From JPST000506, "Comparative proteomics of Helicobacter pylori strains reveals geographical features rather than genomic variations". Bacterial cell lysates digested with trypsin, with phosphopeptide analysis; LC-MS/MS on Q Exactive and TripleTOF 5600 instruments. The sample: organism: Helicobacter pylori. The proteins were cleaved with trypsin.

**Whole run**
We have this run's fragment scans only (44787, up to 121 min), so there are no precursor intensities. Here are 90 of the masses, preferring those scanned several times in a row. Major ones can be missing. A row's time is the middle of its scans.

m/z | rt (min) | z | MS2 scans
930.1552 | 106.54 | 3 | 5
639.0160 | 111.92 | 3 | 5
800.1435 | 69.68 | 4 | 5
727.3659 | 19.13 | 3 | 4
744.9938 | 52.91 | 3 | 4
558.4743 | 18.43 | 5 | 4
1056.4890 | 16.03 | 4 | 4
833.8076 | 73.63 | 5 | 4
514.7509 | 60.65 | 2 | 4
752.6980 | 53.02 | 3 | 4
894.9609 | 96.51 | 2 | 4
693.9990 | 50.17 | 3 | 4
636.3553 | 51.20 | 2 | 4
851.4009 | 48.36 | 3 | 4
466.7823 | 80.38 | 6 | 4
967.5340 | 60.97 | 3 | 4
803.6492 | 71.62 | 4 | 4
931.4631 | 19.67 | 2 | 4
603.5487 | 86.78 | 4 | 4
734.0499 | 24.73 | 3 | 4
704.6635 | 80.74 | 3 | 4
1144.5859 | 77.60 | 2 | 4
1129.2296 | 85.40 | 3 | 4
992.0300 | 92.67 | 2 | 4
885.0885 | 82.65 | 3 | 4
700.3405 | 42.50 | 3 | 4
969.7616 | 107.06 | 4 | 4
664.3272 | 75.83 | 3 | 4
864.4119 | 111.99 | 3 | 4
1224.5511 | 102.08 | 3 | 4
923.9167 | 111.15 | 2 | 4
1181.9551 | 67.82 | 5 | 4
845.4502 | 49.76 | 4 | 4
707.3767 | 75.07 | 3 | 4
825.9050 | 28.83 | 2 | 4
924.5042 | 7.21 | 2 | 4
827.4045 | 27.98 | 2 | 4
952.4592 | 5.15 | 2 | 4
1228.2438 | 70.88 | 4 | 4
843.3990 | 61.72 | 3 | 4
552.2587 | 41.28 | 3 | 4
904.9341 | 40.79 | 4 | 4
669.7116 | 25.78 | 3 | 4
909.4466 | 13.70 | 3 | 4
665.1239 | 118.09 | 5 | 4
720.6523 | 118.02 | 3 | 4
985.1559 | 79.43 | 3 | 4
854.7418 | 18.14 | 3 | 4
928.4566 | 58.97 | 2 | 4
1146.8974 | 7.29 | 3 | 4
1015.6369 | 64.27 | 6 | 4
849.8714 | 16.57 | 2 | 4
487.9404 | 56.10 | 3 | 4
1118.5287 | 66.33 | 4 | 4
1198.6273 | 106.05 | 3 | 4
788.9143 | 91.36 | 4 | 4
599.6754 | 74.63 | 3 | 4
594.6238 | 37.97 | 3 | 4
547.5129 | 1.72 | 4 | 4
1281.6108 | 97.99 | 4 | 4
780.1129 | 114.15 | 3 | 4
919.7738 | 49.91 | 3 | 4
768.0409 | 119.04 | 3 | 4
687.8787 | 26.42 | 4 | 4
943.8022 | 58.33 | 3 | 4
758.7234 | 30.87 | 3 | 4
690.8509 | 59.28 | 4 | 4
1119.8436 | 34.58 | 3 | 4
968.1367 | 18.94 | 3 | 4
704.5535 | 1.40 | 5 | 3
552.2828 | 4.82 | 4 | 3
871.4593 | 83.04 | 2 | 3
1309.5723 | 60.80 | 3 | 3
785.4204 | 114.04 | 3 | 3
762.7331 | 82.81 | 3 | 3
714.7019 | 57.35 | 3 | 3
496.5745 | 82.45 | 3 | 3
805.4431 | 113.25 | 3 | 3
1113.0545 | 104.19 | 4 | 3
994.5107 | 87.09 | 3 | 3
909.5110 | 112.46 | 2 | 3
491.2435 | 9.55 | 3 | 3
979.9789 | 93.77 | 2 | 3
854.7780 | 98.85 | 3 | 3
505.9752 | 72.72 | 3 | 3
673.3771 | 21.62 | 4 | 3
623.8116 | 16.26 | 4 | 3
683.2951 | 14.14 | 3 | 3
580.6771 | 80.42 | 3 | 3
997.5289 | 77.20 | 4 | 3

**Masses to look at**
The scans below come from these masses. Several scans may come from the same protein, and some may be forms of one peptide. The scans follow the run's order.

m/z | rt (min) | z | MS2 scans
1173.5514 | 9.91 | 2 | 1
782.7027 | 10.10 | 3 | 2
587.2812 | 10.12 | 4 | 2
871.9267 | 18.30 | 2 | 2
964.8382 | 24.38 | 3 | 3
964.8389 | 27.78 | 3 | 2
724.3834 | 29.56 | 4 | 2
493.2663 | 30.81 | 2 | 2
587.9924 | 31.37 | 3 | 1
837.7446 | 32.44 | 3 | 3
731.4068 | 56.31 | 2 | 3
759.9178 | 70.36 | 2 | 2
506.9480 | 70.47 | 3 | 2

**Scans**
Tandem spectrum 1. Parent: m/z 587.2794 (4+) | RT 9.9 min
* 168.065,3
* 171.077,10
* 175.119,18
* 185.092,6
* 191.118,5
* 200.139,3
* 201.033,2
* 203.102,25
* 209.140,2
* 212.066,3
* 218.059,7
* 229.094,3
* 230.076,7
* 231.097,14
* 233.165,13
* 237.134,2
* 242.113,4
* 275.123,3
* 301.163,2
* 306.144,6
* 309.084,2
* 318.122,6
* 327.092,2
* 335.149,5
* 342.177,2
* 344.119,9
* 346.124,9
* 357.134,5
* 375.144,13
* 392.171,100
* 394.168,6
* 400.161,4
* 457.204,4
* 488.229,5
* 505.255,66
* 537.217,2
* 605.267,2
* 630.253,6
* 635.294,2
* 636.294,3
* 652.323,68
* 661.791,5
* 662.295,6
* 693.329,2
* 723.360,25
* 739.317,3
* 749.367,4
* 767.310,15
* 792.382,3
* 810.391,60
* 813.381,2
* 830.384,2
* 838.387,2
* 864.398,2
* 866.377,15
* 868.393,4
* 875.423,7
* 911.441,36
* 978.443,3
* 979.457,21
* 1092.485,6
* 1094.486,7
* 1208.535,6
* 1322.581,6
ID: TEDFHHVIDNNLTSAFIGC[Carbamidomethyl]R, very strong
Source protein: 3-oxoacyl-[acyl-carrier-protein] reductase (fabG, A0A7K1P154)
Assignments: 175.119 (y(1) +R), 335.149 (y(2) +C[Carbamidomethyl]), 392.171 (y(3) +G), 505.255 (y(4) +I), 652.323 (y(5) +F), 723.360 (y(6) +A), 810.391 (y(7) +S), 911.441 (y(8) +T), 231.097 (b(2) +TE), 346.124 (b(3) +D), 630.253 (b(5) +FH), 767.310 (b(6) +H), 866.377 (b(7) +V), 979.457 (b(8) +I), 1094.486 (b(9) +D), 1208.535 (b(10) +N), 1322.581 (b(11) +N), 661.791 (b(11)++), 318.122 (y(2)-NH3), 375.144 (y(3)-NH3), 488.229 (y(4)-NH3), 635.294 (y(5)-NH3), 792.382 (y(7)-H2O), 203.102 (a(2)), 739.317 (a(6)), 838.387 (a(7)), 209.140 (int HV-CO), 218.059 (int GC[Carbamidomethyl]), 229.094 (int NN), 230.076 (int DN), 237.134 (int HV), 275.123 (int HH), 306.144 (int SAF), 342.177 (int NNL), 344.119 (int DNN), 400.161 (int DFH), 457.204 (int IDNN), 537.217 (int DFHH), 662.295 (b(11)++ 13C)

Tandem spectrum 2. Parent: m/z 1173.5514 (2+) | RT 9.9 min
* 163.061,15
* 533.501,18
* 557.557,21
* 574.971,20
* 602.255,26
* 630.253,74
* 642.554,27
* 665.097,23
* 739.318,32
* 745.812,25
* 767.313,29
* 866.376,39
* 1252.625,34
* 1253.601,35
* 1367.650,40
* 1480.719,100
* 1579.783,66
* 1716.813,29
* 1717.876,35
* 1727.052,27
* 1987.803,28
Same neutral mass as scan 1, in a different charge state and at about the same time. Recurring here: scan 1's b(5), b(6) and b(7).
ID: TEDFHHVIDNNLTSAFIGC[Carbamidomethyl]R, strong
Source protein: 3-oxoacyl-[acyl-carrier-protein] reductase (fabG, A0A7K1P154)
Assignments: 1252.625 (y(11)), 1367.650 (y(12) +D), 1480.719 (y(13) +I), 1579.783 (y(14) +V), 630.253 (b(5)), 767.313 (b(6) +H), 866.376 (b(7) +V), 602.255 (a(5)), 739.318 (a(6))

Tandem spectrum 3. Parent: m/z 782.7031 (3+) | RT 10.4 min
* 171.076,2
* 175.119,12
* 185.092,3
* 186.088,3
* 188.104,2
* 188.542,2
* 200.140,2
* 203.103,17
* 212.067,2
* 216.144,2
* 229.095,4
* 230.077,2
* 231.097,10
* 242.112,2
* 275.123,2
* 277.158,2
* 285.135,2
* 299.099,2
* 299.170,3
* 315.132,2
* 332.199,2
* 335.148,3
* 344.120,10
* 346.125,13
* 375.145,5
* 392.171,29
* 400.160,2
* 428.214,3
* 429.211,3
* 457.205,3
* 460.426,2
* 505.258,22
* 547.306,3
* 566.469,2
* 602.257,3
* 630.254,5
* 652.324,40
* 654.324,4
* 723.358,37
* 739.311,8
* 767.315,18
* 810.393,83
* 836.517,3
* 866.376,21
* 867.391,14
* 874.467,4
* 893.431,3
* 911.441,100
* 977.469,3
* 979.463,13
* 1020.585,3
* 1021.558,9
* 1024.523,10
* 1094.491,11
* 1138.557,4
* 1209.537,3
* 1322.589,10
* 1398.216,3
The same neutral mass as scan 2, in a different charge state and at about the same time. The peaks in common include that scan's b(5), b(6) and b(7).
ID: TEDFHHVIDNNLTSAFIGC[Carbamidomethyl]R, very strong
Source protein: 3-oxoacyl-[acyl-carrier-protein] reductase (fabG, A0A7K1P154)
Assignments: 175.119 (y(1) +R), 335.148 (y(2) +C[Carbamidomethyl]), 392.171 (y(3) +G), 505.258 (y(4) +I), 652.324 (y(5) +F), 723.358 (y(6) +A), 810.393 (y(7) +S), 911.441 (y(8) +T), 1024.523 (y(9) +L), 1138.557 (y(10) +N), 231.097 (b(2) +TE), 346.125 (b(3) +D), 630.254 (b(5) +FH), 767.315 (b(6) +H), 866.376 (b(7) +V), 979.463 (b(8) +I), 1094.491 (b(9) +D), 1322.589 (b(11) +NN), 375.145 (y(3)-NH3), 893.431 (y(8)-H2O), 203.103 (a(2)), 602.257 (a(5)), 739.311 (a(6)), 229.095 (int NN), 230.077 (int DN), 275.123 (int HH), 285.135 (int FH), 332.199 (int AFI), 344.120 (int DNN), 400.160 (int DFH), 457.205 (int IDNN)

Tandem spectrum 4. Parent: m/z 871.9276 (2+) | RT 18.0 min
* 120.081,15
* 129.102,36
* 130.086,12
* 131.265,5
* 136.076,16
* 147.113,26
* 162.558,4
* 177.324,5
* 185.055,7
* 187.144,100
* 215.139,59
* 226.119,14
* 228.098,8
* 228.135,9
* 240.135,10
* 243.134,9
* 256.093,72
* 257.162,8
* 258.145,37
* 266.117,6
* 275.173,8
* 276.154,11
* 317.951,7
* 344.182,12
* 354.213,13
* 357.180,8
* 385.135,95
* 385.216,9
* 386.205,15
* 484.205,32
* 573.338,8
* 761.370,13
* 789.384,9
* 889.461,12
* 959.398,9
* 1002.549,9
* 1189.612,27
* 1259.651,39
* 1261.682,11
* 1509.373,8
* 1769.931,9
ID: SN[Ammonia-loss]AEVADALKNELEEK, moderate
Source protein: 3-oxoacyl-[acyl-carrier-protein] reductase (fabG, A0A7K1P154), if the peptide is right
Assignments: 147.113 (y(1) +K), 276.154 (y(2) +E), 761.370 (y(6)), 889.461 (y(7) +K), 1002.549 (y(8) +L), 1259.651 (y(11) +ADA), 185.055 (b(2) +SN[Ammonia-loss]), 256.093 (b(3) +A), 385.135 (b(4) +E), 484.205 (b(5) +V), 129.102 (y(1)-H2O), 130.086 (y(1)-NH3), 258.145 (y(2)-H2O), 228.098 (a(3)), 215.139 (int EL-CO), 243.134 (int EL), 357.180 (int NEL)

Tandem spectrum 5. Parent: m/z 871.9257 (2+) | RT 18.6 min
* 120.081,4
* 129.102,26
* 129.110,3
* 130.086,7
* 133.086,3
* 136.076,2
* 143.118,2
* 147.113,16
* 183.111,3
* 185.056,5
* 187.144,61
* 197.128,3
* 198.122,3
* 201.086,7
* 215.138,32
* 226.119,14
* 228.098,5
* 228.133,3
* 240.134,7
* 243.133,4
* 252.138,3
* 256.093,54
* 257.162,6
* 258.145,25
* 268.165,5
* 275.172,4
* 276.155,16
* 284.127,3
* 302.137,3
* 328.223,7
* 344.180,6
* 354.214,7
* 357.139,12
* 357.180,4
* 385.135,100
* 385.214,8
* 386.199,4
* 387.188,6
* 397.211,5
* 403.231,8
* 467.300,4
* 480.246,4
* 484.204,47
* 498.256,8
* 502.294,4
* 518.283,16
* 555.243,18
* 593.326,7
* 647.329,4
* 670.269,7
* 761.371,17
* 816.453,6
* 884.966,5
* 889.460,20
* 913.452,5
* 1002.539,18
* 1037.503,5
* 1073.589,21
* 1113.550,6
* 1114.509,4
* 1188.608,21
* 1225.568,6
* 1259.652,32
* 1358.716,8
ID: SN[Ammonia-loss]AEVADALKNELEEK, moderate
Source protein: 3-oxoacyl-[acyl-carrier-protein] reductase (fabG, A0A7K1P154), if the peptide is right
Assignments: 147.113 (y(1) +K), 276.155 (y(2) +E), 518.283 (y(4) +LE), 647.329 (y(5) +E), 761.371 (y(6) +N), 889.460 (y(7) +K), 1002.539 (y(8) +L), 1073.589 (y(9) +A), 1188.608 (y(10) +D), 1259.652 (y(11) +A), 1358.716 (y(12) +V), 185.056 (b(2) +SN[Ammonia-loss]), 256.093 (b(3) +A), 385.135 (b(4) +E), 484.204 (b(5) +V), 555.243 (b(6) +A), 670.269 (b(7) +D), 1225.568 (b(12)), 129.102 (y(1)-H2O), 130.086 (y(1)-NH3), 258.145 (y(2)-H2O), 387.188 (y(3)-H2O), 228.098 (a(3)), 357.139 (a(4)), 201.086 (int AE), 215.138 (int EL-CO), 243.133 (int EL), 357.180 (int NEL)

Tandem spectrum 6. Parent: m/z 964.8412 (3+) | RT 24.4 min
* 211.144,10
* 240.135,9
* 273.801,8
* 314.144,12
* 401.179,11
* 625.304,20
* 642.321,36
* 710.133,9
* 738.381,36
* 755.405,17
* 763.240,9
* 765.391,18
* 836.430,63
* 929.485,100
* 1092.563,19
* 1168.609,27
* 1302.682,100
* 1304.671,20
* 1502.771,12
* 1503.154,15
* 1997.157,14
ID: NTNAQLIPPSANGLQAPIYPPTNFTPR, strong
Source protein: Lipoprotein (DD776_04525, A0A2A6Z654)
Assignments: 929.485 (y(8)), 1302.682 (y(11) +PIY), 401.179 (b(4)), 642.321 (b(6) +QL), 755.405 (b(7) +I), 738.381 (b(7)-NH3), 1502.771 (b(15)-NH3), 211.144 (int IP), 314.144 (int NAQ)

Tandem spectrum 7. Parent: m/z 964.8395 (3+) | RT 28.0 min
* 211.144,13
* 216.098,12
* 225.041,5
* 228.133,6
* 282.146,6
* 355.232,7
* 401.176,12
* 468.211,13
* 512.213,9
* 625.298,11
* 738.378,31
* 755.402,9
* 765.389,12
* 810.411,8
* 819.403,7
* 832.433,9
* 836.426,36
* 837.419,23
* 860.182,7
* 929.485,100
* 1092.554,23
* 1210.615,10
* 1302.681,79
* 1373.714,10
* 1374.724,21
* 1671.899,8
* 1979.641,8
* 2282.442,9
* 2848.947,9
Same precursor as scan 6, but 4 min later. The peaks in common include that scan's b(4), b(7), y(8) and y(11).
ID: NTNAQLIPPSANGLQAPIYPPTNFTPR, strong
Source protein: Lipoprotein (DD776_04525, A0A2A6Z654)
Assignments: 832.433 (y(7)), 929.485 (y(8) +P), 1092.554 (y(9) +Y), 1302.681 (y(11) +PI), 1373.714 (y(12) +A), 1671.899 (y(15) +GLQ), 216.098 (b(2) +NT), 401.176 (b(4) +NA), 755.402 (b(7) +QLI), 512.213 (b(5)-NH3), 625.298 (b(6)-NH3), 738.378 (b(7)-NH3), 1374.724 (b(14)-NH3), 211.144 (int IP), 282.146 (int PPS), 355.232 (int QLI)

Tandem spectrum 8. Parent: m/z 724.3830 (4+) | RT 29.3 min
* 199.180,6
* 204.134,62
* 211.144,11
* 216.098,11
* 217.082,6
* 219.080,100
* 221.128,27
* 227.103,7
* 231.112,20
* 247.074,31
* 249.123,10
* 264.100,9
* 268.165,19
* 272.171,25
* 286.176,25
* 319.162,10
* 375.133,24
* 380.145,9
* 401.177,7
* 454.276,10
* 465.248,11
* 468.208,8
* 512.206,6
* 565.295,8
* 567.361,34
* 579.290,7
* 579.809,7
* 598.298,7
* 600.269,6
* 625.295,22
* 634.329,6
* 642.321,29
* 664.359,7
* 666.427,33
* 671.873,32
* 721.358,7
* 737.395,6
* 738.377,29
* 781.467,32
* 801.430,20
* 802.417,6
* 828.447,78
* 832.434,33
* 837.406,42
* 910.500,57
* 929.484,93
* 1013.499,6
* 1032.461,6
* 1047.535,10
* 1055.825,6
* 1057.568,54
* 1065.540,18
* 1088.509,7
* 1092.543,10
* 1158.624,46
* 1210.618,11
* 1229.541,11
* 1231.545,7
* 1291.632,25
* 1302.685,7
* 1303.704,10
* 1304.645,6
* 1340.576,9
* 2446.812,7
ID: NTNAQLIPPSANGLQAPIYPPTNFTPR isolated at M+2, strong
Source protein: Lipoprotein (DD776_04525, A0A2A6Z654)
Assignments: 272.171 (y(2) +PR), 634.329 (y(5) +NFT), 832.434 (y(7) +PT), 929.484 (y(8) +P), 465.248 (y(8)++), 1092.543 (y(9) +Y), 1302.685 (y(11) +PI), 216.098 (b(2) +NT), 401.177 (b(4) +NA), 642.321 (b(6) +QL), 512.206 (b(5)-NH3), 625.295 (b(6)-NH3), 737.395 (b(7)-H2O), 738.377 (b(7)-NH3)

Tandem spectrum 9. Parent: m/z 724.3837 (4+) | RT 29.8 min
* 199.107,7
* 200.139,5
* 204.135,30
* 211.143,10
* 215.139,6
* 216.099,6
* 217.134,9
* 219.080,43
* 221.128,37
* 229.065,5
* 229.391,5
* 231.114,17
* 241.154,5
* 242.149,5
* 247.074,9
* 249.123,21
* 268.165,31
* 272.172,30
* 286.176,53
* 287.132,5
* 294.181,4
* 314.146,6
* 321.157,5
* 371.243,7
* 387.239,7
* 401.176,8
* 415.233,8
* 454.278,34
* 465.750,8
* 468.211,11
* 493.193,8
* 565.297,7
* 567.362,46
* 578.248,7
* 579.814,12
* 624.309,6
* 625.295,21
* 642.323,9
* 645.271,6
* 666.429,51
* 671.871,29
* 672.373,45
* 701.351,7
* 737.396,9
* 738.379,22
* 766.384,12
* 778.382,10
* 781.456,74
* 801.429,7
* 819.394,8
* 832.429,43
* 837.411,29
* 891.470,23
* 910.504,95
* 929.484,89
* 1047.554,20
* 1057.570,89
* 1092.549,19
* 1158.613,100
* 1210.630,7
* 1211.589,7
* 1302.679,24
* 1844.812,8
ID: NTNAQLIPPSANGLQAPIYPPTNFTPR isolated at M+2, strong
Source protein: Lipoprotein (DD776_04525, A0A2A6Z654)
Assignments: 272.172 (y(2) +PR), 832.429 (y(7)), 929.484 (y(8) +P), 1092.549 (y(9) +Y), 1302.679 (y(11) +PI), 216.099 (b(2) +NT), 401.176 (b(4) +NA), 642.323 (b(6) +QL), 624.309 (b(6)-H2O), 625.295 (b(6)-NH3), 737.396 (b(7)-H2O), 738.379 (b(7)-NH3), 314.146 (int NAQ)

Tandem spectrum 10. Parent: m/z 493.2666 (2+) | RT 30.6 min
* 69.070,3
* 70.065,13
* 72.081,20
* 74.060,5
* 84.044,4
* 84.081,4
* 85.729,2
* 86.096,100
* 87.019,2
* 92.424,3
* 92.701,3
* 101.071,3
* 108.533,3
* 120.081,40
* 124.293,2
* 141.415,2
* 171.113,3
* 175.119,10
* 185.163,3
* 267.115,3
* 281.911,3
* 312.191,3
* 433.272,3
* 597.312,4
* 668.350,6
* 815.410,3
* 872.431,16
ID: IGFAQFFR, very strong
Source protein: lipopolysaccharide heptosyltransferase II (B0X41_06415, A0AB36KF14)
Assignments: 175.119 (y(1) +R), 597.312 (y(4) +QFF), 668.350 (y(5) +A), 815.410 (y(6) +F), 872.431 (y(7) +G), 171.113 (b(2) +IG), 84.044 (immonium Q-NH3), 86.096 (immonium L/I), 101.071 (immonium Q), 120.081 (immonium F)

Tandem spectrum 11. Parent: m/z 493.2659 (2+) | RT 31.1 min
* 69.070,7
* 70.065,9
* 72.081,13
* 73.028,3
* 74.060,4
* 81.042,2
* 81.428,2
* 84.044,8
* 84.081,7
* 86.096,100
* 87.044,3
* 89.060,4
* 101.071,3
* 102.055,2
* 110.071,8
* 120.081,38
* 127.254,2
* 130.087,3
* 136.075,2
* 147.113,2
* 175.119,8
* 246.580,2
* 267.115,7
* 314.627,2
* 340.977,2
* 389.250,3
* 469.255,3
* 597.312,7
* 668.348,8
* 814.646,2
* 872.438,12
Same precursor as scan 10. The peaks in common include scan 10's y(1), y(4), y(5) and y(7).
ID: IGFAQFFR, very strong
Source protein: lipopolysaccharide heptosyltransferase II (B0X41_06415, A0AB36KF14)
Assignments: 175.119 (y(1) +R), 469.255 (y(3) +FF), 597.312 (y(4) +Q), 668.348 (y(5) +A), 872.438 (y(7) +GF), 84.044 (immonium Q-NH3), 86.096 (immonium L/I), 101.071 (immonium Q), 120.081 (immonium F)

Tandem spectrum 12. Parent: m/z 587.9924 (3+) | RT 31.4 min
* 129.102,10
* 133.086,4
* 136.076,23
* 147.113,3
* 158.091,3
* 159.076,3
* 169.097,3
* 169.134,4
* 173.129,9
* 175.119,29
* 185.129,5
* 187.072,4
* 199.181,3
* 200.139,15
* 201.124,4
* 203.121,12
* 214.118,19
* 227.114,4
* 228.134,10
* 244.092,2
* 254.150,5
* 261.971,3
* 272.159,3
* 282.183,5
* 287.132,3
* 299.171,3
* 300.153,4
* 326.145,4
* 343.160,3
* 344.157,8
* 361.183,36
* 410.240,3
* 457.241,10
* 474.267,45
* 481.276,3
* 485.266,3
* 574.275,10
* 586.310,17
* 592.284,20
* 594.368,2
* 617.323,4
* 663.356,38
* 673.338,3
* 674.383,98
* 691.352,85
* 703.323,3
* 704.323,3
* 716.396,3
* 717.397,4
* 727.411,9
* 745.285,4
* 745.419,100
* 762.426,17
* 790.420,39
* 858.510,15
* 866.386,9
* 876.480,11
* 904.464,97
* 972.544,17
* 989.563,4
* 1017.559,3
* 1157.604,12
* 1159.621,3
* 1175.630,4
ID: [Carbamidomethyl]-SRFGSVVNIASIIGER, very weak
Source protein: 3-oxoacyl-[acyl-carrier-protein] reductase (fabG, A0A7K1P154), if the peptide is right
Assignments: 175.119 (y(1) +R), 361.183 (y(3) +GE), 474.267 (y(4) +I), 674.383 (y(6) +SI), 745.419 (y(7) +A), 858.510 (y(8) +I), 972.544 (y(9) +N), 592.284 (b(5)), 691.352 (b(6) +V), 790.420 (b(7) +V), 904.464 (b(8) +N), 158.091 (y(1)-NH3), 287.132 (y(2)-NH3), 344.157 (y(3)-NH3), 457.241 (y(4)-NH3), 727.411 (y(7)-H2O), 574.275 (b(5)-H2O), 673.338 (b(6)-H2O), 1157.604 (b(11)-H2O), 663.356 (a(6)), 762.426 (a(7)), 159.076 (int AS), 173.129 (int SI-CO), 185.129 (int IA), 187.072 (int GE), 200.139 (int NI-CO), 201.124 (int SI), 214.118 (int VN), 228.134 (int NI), 254.150 (int IAS-H2O), 272.159 (int IAS), 299.171 (int NIA), 300.153 (int IGE)

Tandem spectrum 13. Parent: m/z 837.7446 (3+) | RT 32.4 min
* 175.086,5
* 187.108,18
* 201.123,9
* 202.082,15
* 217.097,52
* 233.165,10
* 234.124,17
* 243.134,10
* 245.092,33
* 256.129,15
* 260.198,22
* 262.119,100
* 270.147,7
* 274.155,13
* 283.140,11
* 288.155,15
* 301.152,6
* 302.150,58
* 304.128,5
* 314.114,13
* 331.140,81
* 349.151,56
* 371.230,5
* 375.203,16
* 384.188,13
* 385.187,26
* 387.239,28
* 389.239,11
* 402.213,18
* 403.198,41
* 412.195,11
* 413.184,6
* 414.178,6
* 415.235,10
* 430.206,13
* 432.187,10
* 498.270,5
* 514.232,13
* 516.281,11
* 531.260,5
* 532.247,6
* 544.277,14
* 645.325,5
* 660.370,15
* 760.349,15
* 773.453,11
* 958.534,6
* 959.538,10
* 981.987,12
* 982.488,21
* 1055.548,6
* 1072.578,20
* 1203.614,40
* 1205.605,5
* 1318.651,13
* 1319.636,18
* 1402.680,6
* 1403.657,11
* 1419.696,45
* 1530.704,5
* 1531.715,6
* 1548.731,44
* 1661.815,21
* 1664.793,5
ID: FNSVTPGFIETDMNANLK[Formyl]DELK, moderate
Source protein: 3-oxoacyl-[acyl-carrier-protein] reductase (fabG, A0A7K1P154), if the peptide is right
Assignments: 260.198 (y(2) +LK), 389.239 (y(3) +E), 660.370 (y(5) +K[Formyl]D), 773.453 (y(6) +L), 958.534 (y(8) +AN), 1072.578 (y(9) +N), 1203.614 (y(10) +M), 1318.651 (y(11) +D), 1419.696 (y(12) +T), 1548.731 (y(13) +E), 1661.815 (y(14) +I), 981.987 (y(17)++ +PGF), 262.119 (b(2) +FN), 349.151 (b(3) +S), 371.230 (y(3)-H2O), 1055.548 (y(9)-NH3), 1402.680 (y(12)-NH3), 1530.704 (y(13)-H2O), 1531.715 (y(13)-NH3), 245.092 (b(2)-NH3), 331.140 (b(3)-H2O), 430.206 (b(4)-H2O), 531.260 (b(5)-H2O), 532.247 (b(5)-NH3), 234.124 (a(2)), 187.108 (int SV), 201.123 (int VT), 202.082 (int NS), 243.134 (int IE), 256.129 (int TPG), 283.140 (int NSV-H2O), 301.152 (int NSV), 302.150 (int PGF), 415.235 (int PGFI), 982.488 (y(17)++ 13C)

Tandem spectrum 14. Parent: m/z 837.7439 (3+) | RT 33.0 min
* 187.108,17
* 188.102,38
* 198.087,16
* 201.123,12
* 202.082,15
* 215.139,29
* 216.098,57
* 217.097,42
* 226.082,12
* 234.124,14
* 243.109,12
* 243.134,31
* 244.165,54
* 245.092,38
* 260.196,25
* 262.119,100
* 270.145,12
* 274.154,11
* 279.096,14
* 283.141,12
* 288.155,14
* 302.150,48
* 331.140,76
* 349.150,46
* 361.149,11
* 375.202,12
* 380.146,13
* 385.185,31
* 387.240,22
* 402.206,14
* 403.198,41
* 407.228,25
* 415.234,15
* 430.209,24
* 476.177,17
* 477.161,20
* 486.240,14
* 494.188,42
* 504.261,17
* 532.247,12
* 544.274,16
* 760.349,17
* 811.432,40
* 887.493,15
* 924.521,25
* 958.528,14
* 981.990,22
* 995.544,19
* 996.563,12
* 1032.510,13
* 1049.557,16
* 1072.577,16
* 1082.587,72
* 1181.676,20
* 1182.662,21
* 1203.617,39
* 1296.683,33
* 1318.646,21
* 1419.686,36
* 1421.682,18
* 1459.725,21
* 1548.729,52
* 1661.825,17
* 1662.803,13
ID: FNSVTPGFIETDMNANLK[Formyl]DELK, very weak
Source protein: 3-oxoacyl-[acyl-carrier-protein] reductase (fabG, A0A7K1P154), if the peptide is right
Assignments: 260.196 (y(2) +LK), 504.261 (y(4) +DE), 887.493 (y(7) +NLK[Formyl]), 958.528 (y(8) +A), 1072.577 (y(9) +N), 1203.617 (y(10) +M), 1318.646 (y(11) +D), 1419.686 (y(12) +T), 1548.729 (y(13) +E), 1661.825 (y(14) +I), 981.990 (y(17)++ +PGF), 1032.510 (y(18)++ +T), 262.119 (b(2) +FN), 349.150 (b(3) +S), 245.092 (b(2)-NH3), 331.140 (b(3)-H2O), 430.209 (b(4)-H2O), 532.247 (b(5)-NH3), 234.124 (a(2)), 270.145 (int SVT-H2O), 288.155 (int SVT), 302.150 (int PGF), 403.198 (int TPGF), 415.234 (int PGFI)

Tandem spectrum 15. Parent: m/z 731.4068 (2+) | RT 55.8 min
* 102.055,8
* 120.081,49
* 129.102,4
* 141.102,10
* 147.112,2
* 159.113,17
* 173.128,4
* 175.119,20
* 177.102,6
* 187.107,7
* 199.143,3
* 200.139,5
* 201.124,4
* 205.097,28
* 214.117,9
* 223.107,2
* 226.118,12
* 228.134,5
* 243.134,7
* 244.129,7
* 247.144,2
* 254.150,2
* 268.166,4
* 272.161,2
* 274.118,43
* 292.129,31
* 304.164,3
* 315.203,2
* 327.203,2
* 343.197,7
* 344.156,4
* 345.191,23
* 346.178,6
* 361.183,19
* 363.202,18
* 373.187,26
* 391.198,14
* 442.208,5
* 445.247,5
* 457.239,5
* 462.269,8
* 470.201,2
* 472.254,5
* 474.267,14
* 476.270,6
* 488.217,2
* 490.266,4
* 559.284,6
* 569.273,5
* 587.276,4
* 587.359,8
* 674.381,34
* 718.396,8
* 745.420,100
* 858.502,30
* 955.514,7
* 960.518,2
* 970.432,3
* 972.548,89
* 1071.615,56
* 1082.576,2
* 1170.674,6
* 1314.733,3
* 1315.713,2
ID: FGSVVNIASIIGER, very strong
Source protein: 3-oxoacyl-[acyl-carrier-protein] reductase (fabG, A0A7K1P154)
Assignments: 175.119 (y(1) +R), 304.164 (y(2) +E), 361.183 (y(3) +G), 474.267 (y(4) +I), 674.381 (y(6) +SI), 745.420 (y(7) +A), 858.502 (y(8) +I), 972.548 (y(9) +N), 1071.615 (y(10) +V), 1170.674 (y(11) +V), 1314.733 (y(13) +GS), 205.097 (b(2) +FG), 292.129 (b(3) +S), 391.198 (b(4) +V), 490.266 (b(5) +V), 344.156 (y(3)-NH3), 457.239 (y(4)-NH3), 955.514 (y(9)-NH3), 274.118 (b(3)-H2O), 373.187 (b(4)-H2O), 472.254 (b(5)-H2O), 587.276 (b(6)-NH3), 177.102 (a(2)), 363.202 (a(4)), 462.269 (a(5)), 159.113 (int SV-CO), 173.128 (int SI-CO), 187.107 (int SV), 199.143 (int VV), 200.139 (int NI-CO), 201.124 (int SI), 214.117 (int VN), 226.118 (int GSV-H2O), 228.134 (int NI), 244.129 (int GSV), 254.150 (int IAS-H2O), 272.161 (int IAS), 327.203 (int VNI), 343.197 (int GSVV), 102.055 (immonium E), 120.081 (immonium F)

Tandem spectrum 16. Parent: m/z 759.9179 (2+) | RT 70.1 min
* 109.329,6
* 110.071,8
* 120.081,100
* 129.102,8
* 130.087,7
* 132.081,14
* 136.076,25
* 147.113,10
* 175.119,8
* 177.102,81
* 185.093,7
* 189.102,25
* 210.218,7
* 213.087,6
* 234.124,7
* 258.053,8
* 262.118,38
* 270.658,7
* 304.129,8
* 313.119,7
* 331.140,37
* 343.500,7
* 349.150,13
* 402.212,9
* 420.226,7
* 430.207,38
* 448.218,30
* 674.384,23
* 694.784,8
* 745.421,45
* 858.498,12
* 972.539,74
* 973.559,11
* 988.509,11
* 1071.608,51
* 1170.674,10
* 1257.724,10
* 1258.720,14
Against scan 15, the neutral mass is about 57.02 Da heavier. Recurring here: scan 15's y(1), y(6), y(7), y(8), y(9), y(10) and y(11). Shifted by that mass: that scan's b(2) to 262.118, b(3) to 349.150, b(4) to 448.218.
ID: [Carbamidomethyl]-FGSVVNIASIIGER, moderate
Source protein: 3-oxoacyl-[acyl-carrier-protein] reductase (fabG, A0A7K1P154), if the peptide is right
Assignments: 175.119 (y(1) +R), 674.384 (y(6)), 745.421 (y(7) +A), 858.498 (y(8) +I), 972.539 (y(9) +N), 1071.608 (y(10) +V), 1170.674 (y(11) +V), 1257.724 (y(12) +S), 262.118 (b(2) +[Carbamidomethyl]-FG), 349.150 (b(3) +S), 448.218 (b(4) +V), 331.140 (b(3)-H2O), 430.207 (b(4)-H2O), 177.102 (a(1)), 234.124 (a(2)), 420.226 (a(4)), 120.081 (immonium F), 1258.720 (y(12) 13C)

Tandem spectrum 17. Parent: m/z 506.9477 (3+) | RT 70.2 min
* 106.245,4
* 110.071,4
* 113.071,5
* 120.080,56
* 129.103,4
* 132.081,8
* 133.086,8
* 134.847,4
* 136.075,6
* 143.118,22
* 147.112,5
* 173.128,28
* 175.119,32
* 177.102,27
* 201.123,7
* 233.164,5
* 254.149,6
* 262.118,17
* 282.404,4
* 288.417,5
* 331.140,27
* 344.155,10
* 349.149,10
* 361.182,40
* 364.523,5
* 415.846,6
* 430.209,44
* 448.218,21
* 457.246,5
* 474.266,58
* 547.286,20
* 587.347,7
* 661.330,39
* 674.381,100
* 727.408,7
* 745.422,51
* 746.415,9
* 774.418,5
Relative to scan 15, the neutral mass is about 57.02 Da heavier. Shared peaks include scan 15's y(1), y(3), y(4), y(6) and y(7). Shifted by that mass: that scan's b(2) to 262.118, b(3) to 349.149, b(4) to 448.218, b(5) to 547.286.
ID: [Carbamidomethyl]-FGSVVNIASIIGER, moderate
Source protein: 3-oxoacyl-[acyl-carrier-protein] reductase (fabG, A0A7K1P154), if the peptide is right
Assignments: 175.119 (y(1) +R), 361.182 (y(3) +GE), 474.266 (y(4) +I), 587.347 (y(5) +I), 674.381 (y(6) +S), 745.422 (y(7) +A), 262.118 (b(2) +[Carbamidomethyl]-FG), 349.149 (b(3) +S), 448.218 (b(4) +V), 547.286 (b(5) +V), 661.330 (b(6) +N), 774.418 (b(7) +I), 344.155 (y(3)-NH3), 727.408 (y(7)-H2O), 331.140 (b(3)-H2O), 430.209 (b(4)-H2O), 177.102 (a(1)), 746.415 (a(7)), 173.128 (int SI-CO), 201.123 (int SI), 120.080 (immonium F)

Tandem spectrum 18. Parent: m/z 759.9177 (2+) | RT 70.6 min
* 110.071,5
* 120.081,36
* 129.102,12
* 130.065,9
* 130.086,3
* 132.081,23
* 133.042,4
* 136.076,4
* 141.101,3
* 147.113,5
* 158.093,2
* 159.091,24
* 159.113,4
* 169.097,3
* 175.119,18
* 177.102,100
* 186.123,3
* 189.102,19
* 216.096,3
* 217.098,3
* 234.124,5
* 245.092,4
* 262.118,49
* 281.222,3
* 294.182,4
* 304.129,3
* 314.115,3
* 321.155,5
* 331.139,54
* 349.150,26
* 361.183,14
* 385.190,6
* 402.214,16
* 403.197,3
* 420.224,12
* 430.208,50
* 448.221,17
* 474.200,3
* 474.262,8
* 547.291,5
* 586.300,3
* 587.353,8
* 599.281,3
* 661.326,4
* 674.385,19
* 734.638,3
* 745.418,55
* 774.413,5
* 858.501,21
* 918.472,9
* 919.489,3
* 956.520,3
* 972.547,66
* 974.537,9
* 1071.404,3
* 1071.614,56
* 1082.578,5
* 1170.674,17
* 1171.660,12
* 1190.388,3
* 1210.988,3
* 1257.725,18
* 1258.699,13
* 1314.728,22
Against scan 15, this peptide measures about 57.02 Da heavier. Shared peaks include that scan's y(4), y(6), y(7), y(8), y(9), y(10), y(11) and y(13). Shifted by that mass: that scan's b(2) to 262.118, b(3) to 349.150, b(4) to 448.221, b(5) to 547.291.
ID: [Carbamidomethyl]-FGSVVNIASIIGER, strong
Source protein: 3-oxoacyl-[acyl-carrier-protein] reductase (fabG, A0A7K1P154)
Assignments: 175.119 (y(1) +R), 361.183 (y(3) +GE), 474.262 (y(4) +I), 587.353 (y(5) +I), 674.385 (y(6) +S), 745.418 (y(7) +A), 858.501 (y(8) +I), 972.547 (y(9) +N), 1071.614 (y(10) +V), 1170.674 (y(11) +V), 1257.725 (y(12) +S), 1314.728 (y(13) +G), 262.118 (b(2) +[Carbamidomethyl]-FG), 349.150 (b(3) +S), 448.221 (b(4) +V), 547.291 (b(5) +V), 661.326 (b(6) +N), 774.413 (b(7) +I), 158.093 (y(1)-NH3), 331.139 (b(3)-H2O), 430.208 (b(4)-H2O), 177.102 (a(1)), 234.124 (a(2)), 321.155 (a(3)), 420.224 (a(4)), 120.081 (immonium F)

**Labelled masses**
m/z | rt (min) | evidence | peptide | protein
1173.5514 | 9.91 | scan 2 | TEDFHHVIDNNLTSAFIGC[Carbamidomethyl]R | fabG
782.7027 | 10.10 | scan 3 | TEDFHHVIDNNLTSAFIGC[Carbamidomethyl]R | fabG
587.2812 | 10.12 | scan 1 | TEDFHHVIDNNLTSAFIGC[Carbamidomethyl]R | fabG
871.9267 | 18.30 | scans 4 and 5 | SN[Ammonia-loss]AEVADALKNELEEK (uncertain) | fabG, if the peptide is right
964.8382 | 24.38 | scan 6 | NTNAQLIPPSANGLQAPIYPPTNFTPR | Lipoprotein (A0A2A6Z654)
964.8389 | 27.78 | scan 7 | NTNAQLIPPSANGLQAPIYPPTNFTPR | Lipoprotein (A0A2A6Z654)
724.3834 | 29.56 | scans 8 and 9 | NTNAQLIPPSANGLQAPIYPPTNFTPR isolated at M+2 | Lipoprotein (A0A2A6Z654)
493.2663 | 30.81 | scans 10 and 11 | IGFAQFFR | lipopolysaccharide heptosyltransferase II (A0AB36KF14)
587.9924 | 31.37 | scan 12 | [Carbamidomethyl]-SRFGSVVNIASIIGER (only a guess) | fabG, if the peptide is right
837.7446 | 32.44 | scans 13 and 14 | FNSVTPGFIETDMNANLK[Formyl]DELK (uncertain) | fabG, if the peptide is right
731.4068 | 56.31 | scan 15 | FGSVVNIASIIGER | fabG
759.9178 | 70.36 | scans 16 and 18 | [Carbamidomethyl]-FGSVVNIASIIGER | fabG
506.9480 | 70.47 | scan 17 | [Carbamidomethyl]-FGSVVNIASIIGER (uncertain) | fabG, if the peptide is right

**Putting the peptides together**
- Scans 1, 2, 3, 15 and 18: 2 peptides of 3-oxoacyl-[acyl-carrier-protein] reductase (fabG, A0A7K1P154). These scans cover residues 104-123 and 134-147 of its 247 residues. Scans 4, 5, 12, 13, 14, 16 and 17 may belong here too.